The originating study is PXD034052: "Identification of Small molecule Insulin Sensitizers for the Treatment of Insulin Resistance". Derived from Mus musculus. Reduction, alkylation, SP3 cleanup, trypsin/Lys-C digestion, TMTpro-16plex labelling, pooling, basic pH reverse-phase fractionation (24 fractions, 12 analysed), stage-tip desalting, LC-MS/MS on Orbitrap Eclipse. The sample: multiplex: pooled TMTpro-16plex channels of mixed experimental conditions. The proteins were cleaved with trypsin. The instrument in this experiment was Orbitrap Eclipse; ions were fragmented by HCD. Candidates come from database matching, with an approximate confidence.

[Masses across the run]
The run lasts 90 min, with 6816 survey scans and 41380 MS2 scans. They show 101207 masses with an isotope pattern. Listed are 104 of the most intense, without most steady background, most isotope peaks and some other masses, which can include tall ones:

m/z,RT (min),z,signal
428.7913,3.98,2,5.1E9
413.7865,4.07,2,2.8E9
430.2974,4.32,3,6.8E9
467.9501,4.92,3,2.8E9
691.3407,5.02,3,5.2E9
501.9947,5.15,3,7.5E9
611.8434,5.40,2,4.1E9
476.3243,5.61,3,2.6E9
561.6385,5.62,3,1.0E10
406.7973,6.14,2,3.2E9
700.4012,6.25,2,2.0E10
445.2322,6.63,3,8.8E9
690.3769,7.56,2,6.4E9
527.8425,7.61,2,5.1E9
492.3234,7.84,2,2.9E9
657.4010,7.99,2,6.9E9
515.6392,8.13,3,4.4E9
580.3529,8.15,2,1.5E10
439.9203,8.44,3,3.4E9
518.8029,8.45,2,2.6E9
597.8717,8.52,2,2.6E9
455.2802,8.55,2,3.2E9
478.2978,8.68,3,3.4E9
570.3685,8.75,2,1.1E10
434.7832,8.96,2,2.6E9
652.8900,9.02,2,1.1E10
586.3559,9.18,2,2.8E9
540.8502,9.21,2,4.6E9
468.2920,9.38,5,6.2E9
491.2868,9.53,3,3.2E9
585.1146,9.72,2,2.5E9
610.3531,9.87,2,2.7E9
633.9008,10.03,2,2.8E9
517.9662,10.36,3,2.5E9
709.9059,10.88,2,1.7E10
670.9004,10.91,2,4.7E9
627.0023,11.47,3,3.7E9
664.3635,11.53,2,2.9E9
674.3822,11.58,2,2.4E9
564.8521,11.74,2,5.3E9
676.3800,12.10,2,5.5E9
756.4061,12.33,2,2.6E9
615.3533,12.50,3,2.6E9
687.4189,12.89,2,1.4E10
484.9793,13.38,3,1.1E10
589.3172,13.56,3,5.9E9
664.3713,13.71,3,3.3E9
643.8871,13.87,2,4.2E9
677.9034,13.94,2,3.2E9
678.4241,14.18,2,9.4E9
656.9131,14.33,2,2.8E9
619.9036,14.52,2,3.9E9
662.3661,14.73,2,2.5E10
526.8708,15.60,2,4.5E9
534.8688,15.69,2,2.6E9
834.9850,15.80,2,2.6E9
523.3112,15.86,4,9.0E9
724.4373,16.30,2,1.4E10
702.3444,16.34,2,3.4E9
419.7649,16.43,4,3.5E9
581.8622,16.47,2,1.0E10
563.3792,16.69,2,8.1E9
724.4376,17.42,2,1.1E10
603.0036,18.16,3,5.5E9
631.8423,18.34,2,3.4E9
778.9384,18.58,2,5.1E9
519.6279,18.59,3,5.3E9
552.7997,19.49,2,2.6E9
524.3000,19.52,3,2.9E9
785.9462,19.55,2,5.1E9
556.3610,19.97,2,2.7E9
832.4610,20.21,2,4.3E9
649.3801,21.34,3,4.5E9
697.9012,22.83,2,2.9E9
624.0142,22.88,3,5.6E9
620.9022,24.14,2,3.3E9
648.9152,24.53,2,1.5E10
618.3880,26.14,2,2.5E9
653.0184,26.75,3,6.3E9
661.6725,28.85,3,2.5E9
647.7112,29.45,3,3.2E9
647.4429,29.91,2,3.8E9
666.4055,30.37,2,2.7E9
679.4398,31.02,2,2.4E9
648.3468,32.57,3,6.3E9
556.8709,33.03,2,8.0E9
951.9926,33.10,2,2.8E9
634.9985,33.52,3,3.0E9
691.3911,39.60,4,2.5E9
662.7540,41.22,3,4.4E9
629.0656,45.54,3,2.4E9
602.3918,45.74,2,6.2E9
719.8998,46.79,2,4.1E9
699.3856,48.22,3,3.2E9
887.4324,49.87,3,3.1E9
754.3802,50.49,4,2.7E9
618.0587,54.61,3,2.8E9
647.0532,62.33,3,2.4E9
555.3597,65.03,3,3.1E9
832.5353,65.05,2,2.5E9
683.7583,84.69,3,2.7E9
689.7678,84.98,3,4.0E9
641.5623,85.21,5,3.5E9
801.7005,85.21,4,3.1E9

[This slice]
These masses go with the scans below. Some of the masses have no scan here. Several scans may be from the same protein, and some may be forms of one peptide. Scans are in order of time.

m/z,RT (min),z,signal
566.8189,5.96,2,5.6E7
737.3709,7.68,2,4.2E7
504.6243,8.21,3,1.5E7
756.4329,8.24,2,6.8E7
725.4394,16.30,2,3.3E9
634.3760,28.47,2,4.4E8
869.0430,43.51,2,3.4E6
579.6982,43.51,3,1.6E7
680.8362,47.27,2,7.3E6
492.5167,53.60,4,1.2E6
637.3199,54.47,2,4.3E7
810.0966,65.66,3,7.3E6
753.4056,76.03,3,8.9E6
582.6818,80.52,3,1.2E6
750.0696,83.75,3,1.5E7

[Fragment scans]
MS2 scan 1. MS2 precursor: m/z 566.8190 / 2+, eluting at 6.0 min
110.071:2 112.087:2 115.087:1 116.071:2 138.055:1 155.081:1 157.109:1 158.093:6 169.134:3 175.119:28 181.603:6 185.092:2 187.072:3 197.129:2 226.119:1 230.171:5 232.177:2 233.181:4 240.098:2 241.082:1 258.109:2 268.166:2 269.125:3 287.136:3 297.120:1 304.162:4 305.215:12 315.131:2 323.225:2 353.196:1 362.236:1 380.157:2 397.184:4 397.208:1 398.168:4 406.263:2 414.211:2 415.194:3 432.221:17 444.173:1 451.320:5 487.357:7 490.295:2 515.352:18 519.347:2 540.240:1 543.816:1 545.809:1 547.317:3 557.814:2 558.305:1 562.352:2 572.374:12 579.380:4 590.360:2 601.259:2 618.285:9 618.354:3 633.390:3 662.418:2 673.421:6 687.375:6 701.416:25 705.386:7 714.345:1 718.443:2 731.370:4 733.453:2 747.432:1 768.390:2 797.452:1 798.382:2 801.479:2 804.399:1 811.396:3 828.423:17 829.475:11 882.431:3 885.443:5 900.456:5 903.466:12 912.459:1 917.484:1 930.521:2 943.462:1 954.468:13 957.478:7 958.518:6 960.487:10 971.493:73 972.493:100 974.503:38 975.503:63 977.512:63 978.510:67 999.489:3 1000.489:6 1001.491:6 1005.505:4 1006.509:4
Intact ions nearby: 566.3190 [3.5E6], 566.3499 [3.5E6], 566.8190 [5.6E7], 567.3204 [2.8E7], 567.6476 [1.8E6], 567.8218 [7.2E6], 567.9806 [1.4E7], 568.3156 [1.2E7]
Ranking:
1. (tmtpro)-PLGEQER	near certain
Fragment matches:
  175.119 y1
  304.162 y2
  432.221 y3
  618.285 y5
  731.370 y6
  515.352 b2
  572.374 b3
  701.416 b4
  829.475 b5
  958.518 b6
  157.109 y1-H2O
  158.093 y1-NH3
  287.136 y2-NH3
  414.211 y3-H2O
  415.194 y3-NH3
  601.259 y5-NH3
  714.345 y6-NH3
  487.357 a2
  673.421 a4
  801.479 a5
  930.521 a6
  557.814 precursor-H2O++
  558.305 precursor-NH3++
  112.087 imm. R-NH3
  305.215 whole tag

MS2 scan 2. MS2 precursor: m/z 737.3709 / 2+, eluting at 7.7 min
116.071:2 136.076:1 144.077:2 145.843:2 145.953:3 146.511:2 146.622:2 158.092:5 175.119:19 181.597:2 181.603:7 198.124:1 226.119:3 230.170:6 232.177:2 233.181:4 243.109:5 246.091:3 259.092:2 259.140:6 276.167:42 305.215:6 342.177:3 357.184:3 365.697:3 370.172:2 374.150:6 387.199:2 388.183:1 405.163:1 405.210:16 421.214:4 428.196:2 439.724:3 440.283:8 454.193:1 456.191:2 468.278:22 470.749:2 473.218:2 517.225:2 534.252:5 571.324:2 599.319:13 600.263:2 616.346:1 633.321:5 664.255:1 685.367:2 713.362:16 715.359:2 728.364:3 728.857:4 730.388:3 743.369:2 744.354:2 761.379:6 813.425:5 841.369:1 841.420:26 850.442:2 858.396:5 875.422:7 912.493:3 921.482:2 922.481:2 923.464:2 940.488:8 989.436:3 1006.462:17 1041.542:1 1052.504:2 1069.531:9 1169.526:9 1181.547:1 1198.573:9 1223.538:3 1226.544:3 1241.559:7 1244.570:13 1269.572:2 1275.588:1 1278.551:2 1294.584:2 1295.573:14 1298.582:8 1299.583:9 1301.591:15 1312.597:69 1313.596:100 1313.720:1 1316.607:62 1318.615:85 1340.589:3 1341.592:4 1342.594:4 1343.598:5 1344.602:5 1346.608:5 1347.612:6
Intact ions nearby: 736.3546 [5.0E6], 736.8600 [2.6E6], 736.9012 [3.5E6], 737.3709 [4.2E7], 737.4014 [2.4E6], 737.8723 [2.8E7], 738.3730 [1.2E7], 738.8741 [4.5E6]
Ranking:
1. (tmtpro)-YMNQVEETR	near certain
Fragment matches:
  175.119 y1
  276.167 y2
  405.210 y3
  534.252 y4
  633.321 y5
  761.379 y6
  875.422 y7
  1006.462 y8
  468.278 b1
  599.319 b2
  713.362 b3
  841.420 b4
  940.488 b5
  1069.531 b6
  1198.573 b7
  158.092 y1-NH3
  259.140 y2-NH3
  387.199 y3-H2O
  388.183 y3-NH3
  517.225 y4-NH3
  743.369 y6-H2O
  744.354 y6-NH3
  858.396 y7-NH3
  989.436 y8-NH3
  922.481 b5-H2O
  923.464 b5-NH3
  1052.504 b6-NH3
  1181.547 b7-NH3
  440.283 a1
  571.324 a2
  685.367 a3
  813.425 a4
  912.493 a5
  1041.542 a6
  728.364 precursor-H2O++
  728.857 precursor-NH3++
  342.177 int. NQV
  374.150 int. MNQ
  473.218 int. MNQV
  136.076 imm. Y
  305.215 whole tag

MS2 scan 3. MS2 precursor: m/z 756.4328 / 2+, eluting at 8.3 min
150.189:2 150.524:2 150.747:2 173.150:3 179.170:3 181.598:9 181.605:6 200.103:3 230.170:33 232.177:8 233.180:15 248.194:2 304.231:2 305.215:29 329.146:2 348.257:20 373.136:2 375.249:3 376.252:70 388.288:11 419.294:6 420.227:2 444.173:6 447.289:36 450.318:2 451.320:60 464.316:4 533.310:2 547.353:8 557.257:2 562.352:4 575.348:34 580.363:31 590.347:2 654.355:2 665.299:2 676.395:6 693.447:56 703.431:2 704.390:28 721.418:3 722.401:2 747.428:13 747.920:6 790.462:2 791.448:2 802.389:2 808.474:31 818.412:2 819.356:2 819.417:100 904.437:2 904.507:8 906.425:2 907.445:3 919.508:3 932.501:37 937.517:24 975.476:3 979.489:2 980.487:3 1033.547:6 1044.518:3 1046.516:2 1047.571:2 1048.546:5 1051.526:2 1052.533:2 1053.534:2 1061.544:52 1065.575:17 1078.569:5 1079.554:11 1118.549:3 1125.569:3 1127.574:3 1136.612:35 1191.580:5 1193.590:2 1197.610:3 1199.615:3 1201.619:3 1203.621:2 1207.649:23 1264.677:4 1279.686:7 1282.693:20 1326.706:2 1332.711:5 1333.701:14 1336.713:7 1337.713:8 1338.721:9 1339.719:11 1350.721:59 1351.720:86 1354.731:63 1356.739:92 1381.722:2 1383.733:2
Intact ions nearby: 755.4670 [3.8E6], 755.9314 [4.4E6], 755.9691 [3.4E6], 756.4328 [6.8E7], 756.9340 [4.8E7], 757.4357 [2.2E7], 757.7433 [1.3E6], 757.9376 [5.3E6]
Ranking:
1. (tmtpro)-AAQEDLEK(tmtpro)	near certain
Fragment matches:
  451.320 y1
  580.363 y2
  693.447 y3
  808.474 y4
  937.517 y5
  1065.575 y6
  1136.612 y7
  376.252 b1
  447.289 b2
  575.348 b3
  704.390 b4
  819.417 b5
  932.501 b6
  1061.544 b7
  562.352 y2-H2O
  790.462 y4-H2O
  791.448 y4-NH3
  919.508 y5-H2O
  1047.571 y6-H2O
  1048.546 y6-NH3
  802.389 b5-NH3
  1044.518 b7-NH3
  348.257 a1
  419.294 a2
  547.353 a3
  676.395 a4
  904.507 a6
  1033.547 a7
  747.428 precursor-H2O++
  747.920 precursor-NH3++
  200.103 int. AQ
  329.146 int. AQE
  373.136 int. QED
  444.173 int. AQED
  305.215 whole tag

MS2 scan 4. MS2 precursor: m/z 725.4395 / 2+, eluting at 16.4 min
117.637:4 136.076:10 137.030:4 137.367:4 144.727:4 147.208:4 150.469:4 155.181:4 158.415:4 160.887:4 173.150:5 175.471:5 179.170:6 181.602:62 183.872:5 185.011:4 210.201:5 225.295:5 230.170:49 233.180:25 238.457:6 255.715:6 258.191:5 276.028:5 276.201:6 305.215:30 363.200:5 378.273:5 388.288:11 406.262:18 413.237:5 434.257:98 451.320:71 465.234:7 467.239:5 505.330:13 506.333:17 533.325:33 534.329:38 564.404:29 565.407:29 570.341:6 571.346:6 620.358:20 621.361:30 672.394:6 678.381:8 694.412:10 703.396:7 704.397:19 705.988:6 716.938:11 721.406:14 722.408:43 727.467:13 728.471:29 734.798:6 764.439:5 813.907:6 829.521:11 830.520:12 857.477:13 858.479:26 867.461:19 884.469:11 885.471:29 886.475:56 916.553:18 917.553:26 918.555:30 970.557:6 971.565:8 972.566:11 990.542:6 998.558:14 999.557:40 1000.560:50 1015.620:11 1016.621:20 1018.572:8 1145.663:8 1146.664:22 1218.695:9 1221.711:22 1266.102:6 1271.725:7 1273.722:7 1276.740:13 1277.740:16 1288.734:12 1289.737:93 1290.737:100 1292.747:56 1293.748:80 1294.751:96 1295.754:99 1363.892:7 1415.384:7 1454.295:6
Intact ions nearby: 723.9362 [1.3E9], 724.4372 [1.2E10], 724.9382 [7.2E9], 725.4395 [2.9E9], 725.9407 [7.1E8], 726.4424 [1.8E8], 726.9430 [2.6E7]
Ranking: unidentified

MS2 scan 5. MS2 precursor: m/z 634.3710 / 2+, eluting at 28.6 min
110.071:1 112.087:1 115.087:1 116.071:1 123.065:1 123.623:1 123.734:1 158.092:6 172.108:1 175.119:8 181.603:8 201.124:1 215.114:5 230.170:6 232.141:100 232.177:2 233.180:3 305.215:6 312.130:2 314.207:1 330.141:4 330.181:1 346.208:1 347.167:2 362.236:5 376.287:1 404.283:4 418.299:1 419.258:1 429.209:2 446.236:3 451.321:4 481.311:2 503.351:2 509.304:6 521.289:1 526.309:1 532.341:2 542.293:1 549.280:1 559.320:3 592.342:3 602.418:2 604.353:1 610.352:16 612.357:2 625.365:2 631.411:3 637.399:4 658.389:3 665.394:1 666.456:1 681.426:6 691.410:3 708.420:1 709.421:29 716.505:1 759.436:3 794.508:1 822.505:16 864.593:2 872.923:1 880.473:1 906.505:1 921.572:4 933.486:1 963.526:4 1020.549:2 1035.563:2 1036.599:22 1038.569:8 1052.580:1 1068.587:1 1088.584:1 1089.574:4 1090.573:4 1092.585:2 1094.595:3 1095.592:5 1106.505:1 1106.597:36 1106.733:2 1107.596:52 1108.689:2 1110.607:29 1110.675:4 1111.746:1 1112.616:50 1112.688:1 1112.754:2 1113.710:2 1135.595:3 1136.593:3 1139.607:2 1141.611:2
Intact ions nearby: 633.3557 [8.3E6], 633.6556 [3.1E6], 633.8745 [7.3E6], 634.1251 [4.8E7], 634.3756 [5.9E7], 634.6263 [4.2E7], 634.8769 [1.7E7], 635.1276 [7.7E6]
Ranking:
1. (tmtpro)-GFTVIVDGR	near certain
Fragment matches:
  175.119 y1
  232.141 y2
  347.167 y3
  446.236 y4
  559.320 y5
  658.389 y6
  759.436 y7
  906.505 y8
  362.236 b1
  509.304 b2
  610.352 b3
  709.421 b4
  822.505 b5
  921.572 b6
  1036.599 b7
  158.092 y1-NH3
  215.114 y2-NH3
  330.141 y3-NH3
  429.209 y4-NH3
  542.293 y5-NH3
  592.342 b3-H2O
  691.410 b4-H2O
  481.311 a2
  681.426 a4
  794.508 a5
  625.365 precursor-H2O++
  201.124 int. TV
  314.207 int. TVI
  112.087 imm. R-NH3
  305.215 whole tag

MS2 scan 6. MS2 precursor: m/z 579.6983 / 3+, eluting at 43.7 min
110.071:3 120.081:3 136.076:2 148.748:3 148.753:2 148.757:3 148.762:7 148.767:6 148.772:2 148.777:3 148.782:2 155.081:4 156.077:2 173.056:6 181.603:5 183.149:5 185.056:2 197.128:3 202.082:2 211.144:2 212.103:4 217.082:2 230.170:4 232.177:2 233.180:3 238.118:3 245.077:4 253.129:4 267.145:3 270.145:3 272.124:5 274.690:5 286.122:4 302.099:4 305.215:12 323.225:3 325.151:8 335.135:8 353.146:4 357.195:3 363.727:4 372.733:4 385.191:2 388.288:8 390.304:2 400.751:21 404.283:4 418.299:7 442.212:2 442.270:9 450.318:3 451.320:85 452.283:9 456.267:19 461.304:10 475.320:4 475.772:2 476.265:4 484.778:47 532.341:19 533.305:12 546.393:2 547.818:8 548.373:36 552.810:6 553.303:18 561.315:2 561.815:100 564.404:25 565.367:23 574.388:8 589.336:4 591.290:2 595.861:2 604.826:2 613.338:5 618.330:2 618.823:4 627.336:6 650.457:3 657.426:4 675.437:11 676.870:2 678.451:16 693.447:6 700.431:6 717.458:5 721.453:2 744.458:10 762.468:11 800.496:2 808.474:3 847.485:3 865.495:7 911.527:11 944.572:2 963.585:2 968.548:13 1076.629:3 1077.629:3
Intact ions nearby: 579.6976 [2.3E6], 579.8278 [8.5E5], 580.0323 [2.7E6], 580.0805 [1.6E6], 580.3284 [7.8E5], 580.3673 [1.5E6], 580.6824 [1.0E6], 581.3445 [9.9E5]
Ranking:
1. (tmtpro)-VGLTSISNLPK(tmtpro)	near certain
Fragment matches:
  451.320 y1
  548.373 y2
  274.690 y2++
  404.283 b1
  461.304 b2
  574.388 b3
  675.437 b4
  762.468 b5
  1076.629 b8
  657.426 b4-H2O
  744.458 b5-H2O
  944.572 b7-H2O
  546.393 a3
  305.215 whole tag
  1077.629 b8 13C

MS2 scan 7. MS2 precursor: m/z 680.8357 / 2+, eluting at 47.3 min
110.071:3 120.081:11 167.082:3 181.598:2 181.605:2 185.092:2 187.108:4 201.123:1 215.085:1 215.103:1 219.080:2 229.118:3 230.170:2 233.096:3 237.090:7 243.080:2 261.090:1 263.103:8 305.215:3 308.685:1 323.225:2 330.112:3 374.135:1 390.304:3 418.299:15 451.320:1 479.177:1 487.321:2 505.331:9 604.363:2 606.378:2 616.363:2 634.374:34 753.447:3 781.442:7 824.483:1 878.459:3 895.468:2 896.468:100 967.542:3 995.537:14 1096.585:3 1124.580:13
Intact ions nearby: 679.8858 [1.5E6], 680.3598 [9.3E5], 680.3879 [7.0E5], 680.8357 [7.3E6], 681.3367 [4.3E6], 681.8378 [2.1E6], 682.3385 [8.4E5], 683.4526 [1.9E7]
Ranking:
1. (tmtpro)-LSEFDVEMS	near certain
Fragment matches:
  237.090 y2
  418.299 b1
  505.331 b2
  634.374 b3
  781.442 b4
  896.468 b5
  995.537 b6
  1124.580 b7
  219.080 y2-H2O
  487.321 b2-H2O
  616.363 b3-H2O
  878.459 b5-H2O
  390.304 a1
  606.378 a3
  753.447 a4
  967.542 a6
  1096.585 a7
  187.108 int. DV-CO
  201.123 int. VE-CO
  215.103 int. DV
  229.118 int. VE
  233.096 int. EM-CO
  243.080 int. EM-H2O
  261.090 int. EM
  263.103 int. FD
  479.177 int. SEFD
  120.081 imm. F
  305.215 whole tag

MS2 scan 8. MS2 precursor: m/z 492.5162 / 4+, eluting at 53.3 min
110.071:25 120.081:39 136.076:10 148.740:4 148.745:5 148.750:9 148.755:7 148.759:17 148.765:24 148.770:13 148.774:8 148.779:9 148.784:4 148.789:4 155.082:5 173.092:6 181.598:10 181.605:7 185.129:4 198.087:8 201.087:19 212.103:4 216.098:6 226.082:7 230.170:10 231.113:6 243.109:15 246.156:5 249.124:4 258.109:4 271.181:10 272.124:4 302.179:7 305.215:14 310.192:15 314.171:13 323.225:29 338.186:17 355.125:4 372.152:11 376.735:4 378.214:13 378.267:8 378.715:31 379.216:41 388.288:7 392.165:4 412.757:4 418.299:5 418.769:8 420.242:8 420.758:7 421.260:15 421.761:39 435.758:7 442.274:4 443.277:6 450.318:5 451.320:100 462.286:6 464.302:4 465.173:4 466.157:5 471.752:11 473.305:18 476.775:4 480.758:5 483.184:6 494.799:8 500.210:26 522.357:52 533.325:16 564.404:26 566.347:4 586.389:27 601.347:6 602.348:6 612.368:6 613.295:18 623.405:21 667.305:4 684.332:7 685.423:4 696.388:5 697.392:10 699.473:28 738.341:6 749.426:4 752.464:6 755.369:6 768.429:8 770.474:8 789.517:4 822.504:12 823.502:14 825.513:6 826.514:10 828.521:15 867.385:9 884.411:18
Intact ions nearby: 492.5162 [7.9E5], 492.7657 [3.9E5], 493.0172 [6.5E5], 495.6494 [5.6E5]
Ranking:
1. NQEQLAAELAEFTAK(tmtpro)	near certain
Fragment matches:
  451.320 y1
  522.357 y2
  623.405 y3
  770.474 y4
  243.109 b2
  372.152 b3
  500.210 b4
  613.295 b5
  684.332 b6
  755.369 b7
  884.411 b8
  752.464 y4-H2O
  376.735 y4-H2O++
  476.775 y6-H2O++
  226.082 b2-NH3
  355.125 b3-NH3
  483.184 b4-NH3
  667.305 b6-NH3
  738.341 b7-NH3
  867.385 b8-NH3
  272.124 int. AAE
  314.171 int. AEL
  120.081 imm. F
  305.215 whole tag

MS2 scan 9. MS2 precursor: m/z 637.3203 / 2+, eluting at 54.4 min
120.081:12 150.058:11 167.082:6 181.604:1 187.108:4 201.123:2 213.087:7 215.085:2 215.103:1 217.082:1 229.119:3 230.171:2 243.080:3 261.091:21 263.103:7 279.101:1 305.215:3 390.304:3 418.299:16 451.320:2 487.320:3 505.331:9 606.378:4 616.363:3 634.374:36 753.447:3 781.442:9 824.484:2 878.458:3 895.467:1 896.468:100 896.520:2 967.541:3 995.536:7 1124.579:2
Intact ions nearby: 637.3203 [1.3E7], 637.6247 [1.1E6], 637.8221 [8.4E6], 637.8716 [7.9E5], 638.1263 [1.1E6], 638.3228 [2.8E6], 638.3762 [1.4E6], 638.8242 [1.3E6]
Compared with scan 7, the neutral mass is about 87.03 Da lighter. The peaks in common include that scan's b1, b2, b3, b4, b5, b6 and b7. Shifted by that mass: that scan's y2 to 150.058 (y1 here).
Ranking:
1. (tmtpro)-LSEFDVEM	near certain
Fragment matches:
  150.058 y1
  279.101 y2
  418.299 b1
  505.331 b2
  634.374 b3
  781.442 b4
  896.468 b5
  995.536 b6
  1124.579 b7
  261.091 y2-H2O
  487.320 b2-H2O
  616.363 b3-H2O
  878.458 b5-H2O
  390.304 a1
  606.378 a3
  753.447 a4
  967.541 a6
  187.108 int. DV-CO
  201.123 int. VE-CO
  215.103 int. DV
  217.082 int. SE
  229.119 int. VE
  263.103 int. FD
  120.081 imm. F
  305.215 whole tag

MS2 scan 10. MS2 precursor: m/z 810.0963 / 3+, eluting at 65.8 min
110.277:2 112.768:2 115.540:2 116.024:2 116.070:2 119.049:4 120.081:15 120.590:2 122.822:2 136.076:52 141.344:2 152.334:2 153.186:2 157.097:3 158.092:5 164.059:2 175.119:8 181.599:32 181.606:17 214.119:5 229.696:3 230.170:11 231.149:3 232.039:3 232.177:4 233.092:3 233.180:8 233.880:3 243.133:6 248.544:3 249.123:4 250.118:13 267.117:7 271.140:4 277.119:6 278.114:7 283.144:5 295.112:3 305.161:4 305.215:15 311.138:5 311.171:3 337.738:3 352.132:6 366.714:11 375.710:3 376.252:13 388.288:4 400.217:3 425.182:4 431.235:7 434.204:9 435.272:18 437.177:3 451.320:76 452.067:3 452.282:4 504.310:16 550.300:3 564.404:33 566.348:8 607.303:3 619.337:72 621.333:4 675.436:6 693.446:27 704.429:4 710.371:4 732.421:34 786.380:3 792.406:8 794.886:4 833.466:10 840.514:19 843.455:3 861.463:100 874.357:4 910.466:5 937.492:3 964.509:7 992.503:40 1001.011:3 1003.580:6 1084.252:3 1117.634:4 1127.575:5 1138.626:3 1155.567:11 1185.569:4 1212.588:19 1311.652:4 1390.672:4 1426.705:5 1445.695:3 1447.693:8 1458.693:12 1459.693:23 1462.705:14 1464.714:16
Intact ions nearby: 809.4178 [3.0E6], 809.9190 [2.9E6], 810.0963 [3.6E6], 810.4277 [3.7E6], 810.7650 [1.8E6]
Ranking:
1. (tmtpro)-AQDLEMYGVNYFEIK(tmtpro)	near certain
Fragment matches:
  451.320 y1
  564.404 y2
  693.446 y3
  840.514 y4
  1003.580 y5
  376.252 b1
  504.310 b2
  619.337 b3
  732.421 b4
  861.463 b5
  992.503 b6
  1155.567 b7
  1212.588 b8
  1311.652 b9
  675.436 y3-H2O
  710.371 y9-NH3++
  843.455 b5-H2O
  704.429 a4
  833.466 a5
  964.509 a6
  1127.575 a7
  157.097 int. GV
  214.119 int. VN
  243.133 int. LE
  249.123 int. FE-CO
  250.118 int. NY-CO
  267.117 int. MY-CO
  271.140 int. GVN
  277.119 int. FE
  278.114 int. NY
  283.144 int. YF-CO
  295.112 int. MY
  311.138 int. YF
  352.132 int. MYG
  425.182 int. NYF
  434.204 int. YGVN
  120.081 imm. F
  136.076 imm. Y
  305.215 whole tag

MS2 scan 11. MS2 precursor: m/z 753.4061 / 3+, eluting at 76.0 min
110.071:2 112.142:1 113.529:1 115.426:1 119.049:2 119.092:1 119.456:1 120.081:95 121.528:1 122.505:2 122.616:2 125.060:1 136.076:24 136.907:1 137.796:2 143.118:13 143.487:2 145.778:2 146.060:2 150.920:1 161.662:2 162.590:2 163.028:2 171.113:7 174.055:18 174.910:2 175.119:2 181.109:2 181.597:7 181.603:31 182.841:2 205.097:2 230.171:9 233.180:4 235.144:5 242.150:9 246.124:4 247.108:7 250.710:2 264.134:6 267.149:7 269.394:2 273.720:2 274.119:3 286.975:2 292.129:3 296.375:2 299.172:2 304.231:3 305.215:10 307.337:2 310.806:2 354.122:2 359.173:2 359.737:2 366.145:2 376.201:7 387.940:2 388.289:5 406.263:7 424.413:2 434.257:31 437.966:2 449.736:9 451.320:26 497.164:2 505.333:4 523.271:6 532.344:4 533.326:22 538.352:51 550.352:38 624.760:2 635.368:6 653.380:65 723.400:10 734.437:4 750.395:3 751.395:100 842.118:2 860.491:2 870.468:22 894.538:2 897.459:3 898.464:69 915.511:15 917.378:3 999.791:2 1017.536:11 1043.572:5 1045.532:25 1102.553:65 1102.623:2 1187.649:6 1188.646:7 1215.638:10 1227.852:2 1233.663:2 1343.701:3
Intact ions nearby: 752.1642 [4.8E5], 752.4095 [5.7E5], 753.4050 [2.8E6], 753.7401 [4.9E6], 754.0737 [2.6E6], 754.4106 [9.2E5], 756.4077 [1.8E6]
Ranking:
1. (tmtpro)-EVW(diox)FFGLQYVDSK(tmtpro)	very likely
Fragment matches:
  451.320 y1
  538.352 y2
  653.380 y3
  915.511 y5
  1043.572 y6
  434.257 b1
  533.326 b2
  751.395 b3
  898.464 b4
  1045.532 b5
  1102.553 b6
  1215.638 b7
  1343.701 b8
  635.368 y3-H2O
  734.437 y4-H2O
  406.263 a1
  505.333 a2
  723.400 a3
  870.468 a4
  1017.536 a5
  1187.649 a7
  143.118 int. GL-CO
  171.113 int. GL
  205.097 int. FG
  242.150 int. LQ
  264.134 int. QY-CO
  292.129 int. QY
  299.172 int. GLQ
  366.145 int. W(diox)F
  120.081 imm. F
  136.076 imm. Y
  305.215 whole tag
  1188.646 a7 13C

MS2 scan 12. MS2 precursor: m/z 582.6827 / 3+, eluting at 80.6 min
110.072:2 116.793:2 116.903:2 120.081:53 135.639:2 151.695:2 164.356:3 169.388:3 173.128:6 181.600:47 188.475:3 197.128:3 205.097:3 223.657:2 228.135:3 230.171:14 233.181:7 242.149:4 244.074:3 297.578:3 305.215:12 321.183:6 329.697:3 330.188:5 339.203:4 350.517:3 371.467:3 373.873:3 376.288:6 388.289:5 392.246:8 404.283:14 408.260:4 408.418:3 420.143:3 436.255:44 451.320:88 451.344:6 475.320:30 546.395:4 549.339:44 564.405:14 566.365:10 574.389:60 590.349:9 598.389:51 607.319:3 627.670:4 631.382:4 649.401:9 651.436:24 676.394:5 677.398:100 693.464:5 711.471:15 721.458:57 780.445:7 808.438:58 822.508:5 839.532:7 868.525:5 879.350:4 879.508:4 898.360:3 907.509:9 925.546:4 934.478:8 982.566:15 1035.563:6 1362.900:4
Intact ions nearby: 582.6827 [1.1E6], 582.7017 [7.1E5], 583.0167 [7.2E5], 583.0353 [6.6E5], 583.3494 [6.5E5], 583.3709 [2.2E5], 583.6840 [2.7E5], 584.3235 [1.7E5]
Ranking:
1. (tmtpro)-MLQMVQLFK(tmtpro)	near certain
Fragment matches:
  451.320 y1
  598.389 y2
  711.471 y3
  839.532 y4
  436.255 b1
  549.339 b2
  677.398 b3
  808.438 b4
  907.509 b5
  1035.563 b6
  693.464 y3-H2O
  822.508 y4-NH3
  408.260 a1
  649.401 a3
  780.445 a4
  879.508 a5
  228.135 int. VQ
  242.149 int. LQ
  120.081 imm. F
  305.215 whole tag
Further peaks fit a co-eluting peptide: (tmtpro)-VAVFFGGLSIK(tmtpro) [z=3] - b2 475.320, y2 564.405, b3 574.389, y3 651.436, b4 721.458, b5 868.525, b6 925.546, b7 982.566

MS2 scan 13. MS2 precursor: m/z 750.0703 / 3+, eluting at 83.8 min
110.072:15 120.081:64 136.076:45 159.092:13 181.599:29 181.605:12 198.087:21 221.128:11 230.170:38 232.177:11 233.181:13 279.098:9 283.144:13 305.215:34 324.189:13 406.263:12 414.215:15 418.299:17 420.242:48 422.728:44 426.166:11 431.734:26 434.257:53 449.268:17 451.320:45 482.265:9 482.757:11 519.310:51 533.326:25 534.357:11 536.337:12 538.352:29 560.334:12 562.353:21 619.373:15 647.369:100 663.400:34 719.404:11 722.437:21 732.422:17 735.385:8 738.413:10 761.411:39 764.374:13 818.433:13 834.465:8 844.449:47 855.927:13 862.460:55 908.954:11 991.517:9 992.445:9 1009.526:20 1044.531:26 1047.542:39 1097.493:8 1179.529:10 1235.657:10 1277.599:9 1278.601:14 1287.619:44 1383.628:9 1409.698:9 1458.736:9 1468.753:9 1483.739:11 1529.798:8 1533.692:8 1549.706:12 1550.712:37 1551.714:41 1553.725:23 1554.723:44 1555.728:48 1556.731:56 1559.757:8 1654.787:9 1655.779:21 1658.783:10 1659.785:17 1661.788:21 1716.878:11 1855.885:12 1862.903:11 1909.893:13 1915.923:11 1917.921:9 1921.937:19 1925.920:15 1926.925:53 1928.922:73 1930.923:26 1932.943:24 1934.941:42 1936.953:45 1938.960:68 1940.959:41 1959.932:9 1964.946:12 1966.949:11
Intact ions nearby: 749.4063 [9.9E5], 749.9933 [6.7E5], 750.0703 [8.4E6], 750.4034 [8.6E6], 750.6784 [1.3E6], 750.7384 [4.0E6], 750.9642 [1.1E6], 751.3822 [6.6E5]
Ranking:
1. (tmtpro)-EVWFFGLQYVDSK(tmtpro) and a sodium ion in place of a proton (+21.982 Da), position not fixed by the fragments	long shot
Fragment matches:
  451.320 y1
  538.352 y2
  1235.657 y8
  1529.798 y10
  434.257 b1
  533.326 b2
  719.404 b3
  1047.542 y6-H2O
  406.263 a1
  120.081 imm. F
  136.076 imm. Y
  159.092 imm. W
  305.215 whole tag

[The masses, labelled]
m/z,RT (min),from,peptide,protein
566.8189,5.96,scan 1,(tmtpro)-PLGEQER,Thop1
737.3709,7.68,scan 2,(tmtpro)-YMNQVEETR,Thop1
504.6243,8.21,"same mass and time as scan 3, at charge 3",(tmtpro)-AAQEDLEK(tmtpro),Rdx
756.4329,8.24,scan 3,(tmtpro)-AAQEDLEK(tmtpro),Rdx
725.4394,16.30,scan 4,not assigned,-
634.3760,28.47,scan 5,(tmtpro)-GFTVIVDGR,Sestd1
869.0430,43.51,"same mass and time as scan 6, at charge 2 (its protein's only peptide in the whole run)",(tmtpro)-VGLTSISNLPK(tmtpro),Anp32a (rests on one peptide)
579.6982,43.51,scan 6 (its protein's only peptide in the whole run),(tmtpro)-VGLTSISNLPK(tmtpro),Anp32a (rests on one peptide)
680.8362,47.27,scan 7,(tmtpro)-LSEFDVEMS,Thop1
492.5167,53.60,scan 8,NQEQLAAELAEFTAK(tmtpro),Rdx
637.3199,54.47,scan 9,(tmtpro)-LSEFDVEM,Thop1
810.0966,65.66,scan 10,(tmtpro)-AQDLEMYGVNYFEIK(tmtpro),Rdx
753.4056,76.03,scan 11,(tmtpro)-EVW(diox)FFGLQYVDSK(tmtpro),Rdx
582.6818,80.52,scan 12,(tmtpro)-MLQMVQLFK(tmtpro),Sestd1
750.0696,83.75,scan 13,(tmtpro)-EVWFFGLQYVDSK(tmtpro) with a sodium ion in place of a proton (+21.982 Da); the site is not settled (only a guess),"Rdx, if the peptide is right"

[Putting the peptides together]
- Scans 1, 2, 7 and 9: 4 peptides of Thimet oligopeptidase (Thop1, Q8C1A5). These scans cover residues 105-113, 304-310 and 340-348 of its 687 residues.
- Scans 3, 8, 10 and 11: 4 peptides of Radixin (Rdx, P26043). These scans cover residues 41-53, 195-209, 413-427 and 451-458 of its 583 residues. Scan 13 may belong here too.
- Scans 5 and 12: 2 peptides of SEC14 domain and spectrin repeat-containing protein 1 (Sestd1, Q80UK0). These scans cover residues 62-70 and 493-501 of its 696 residues.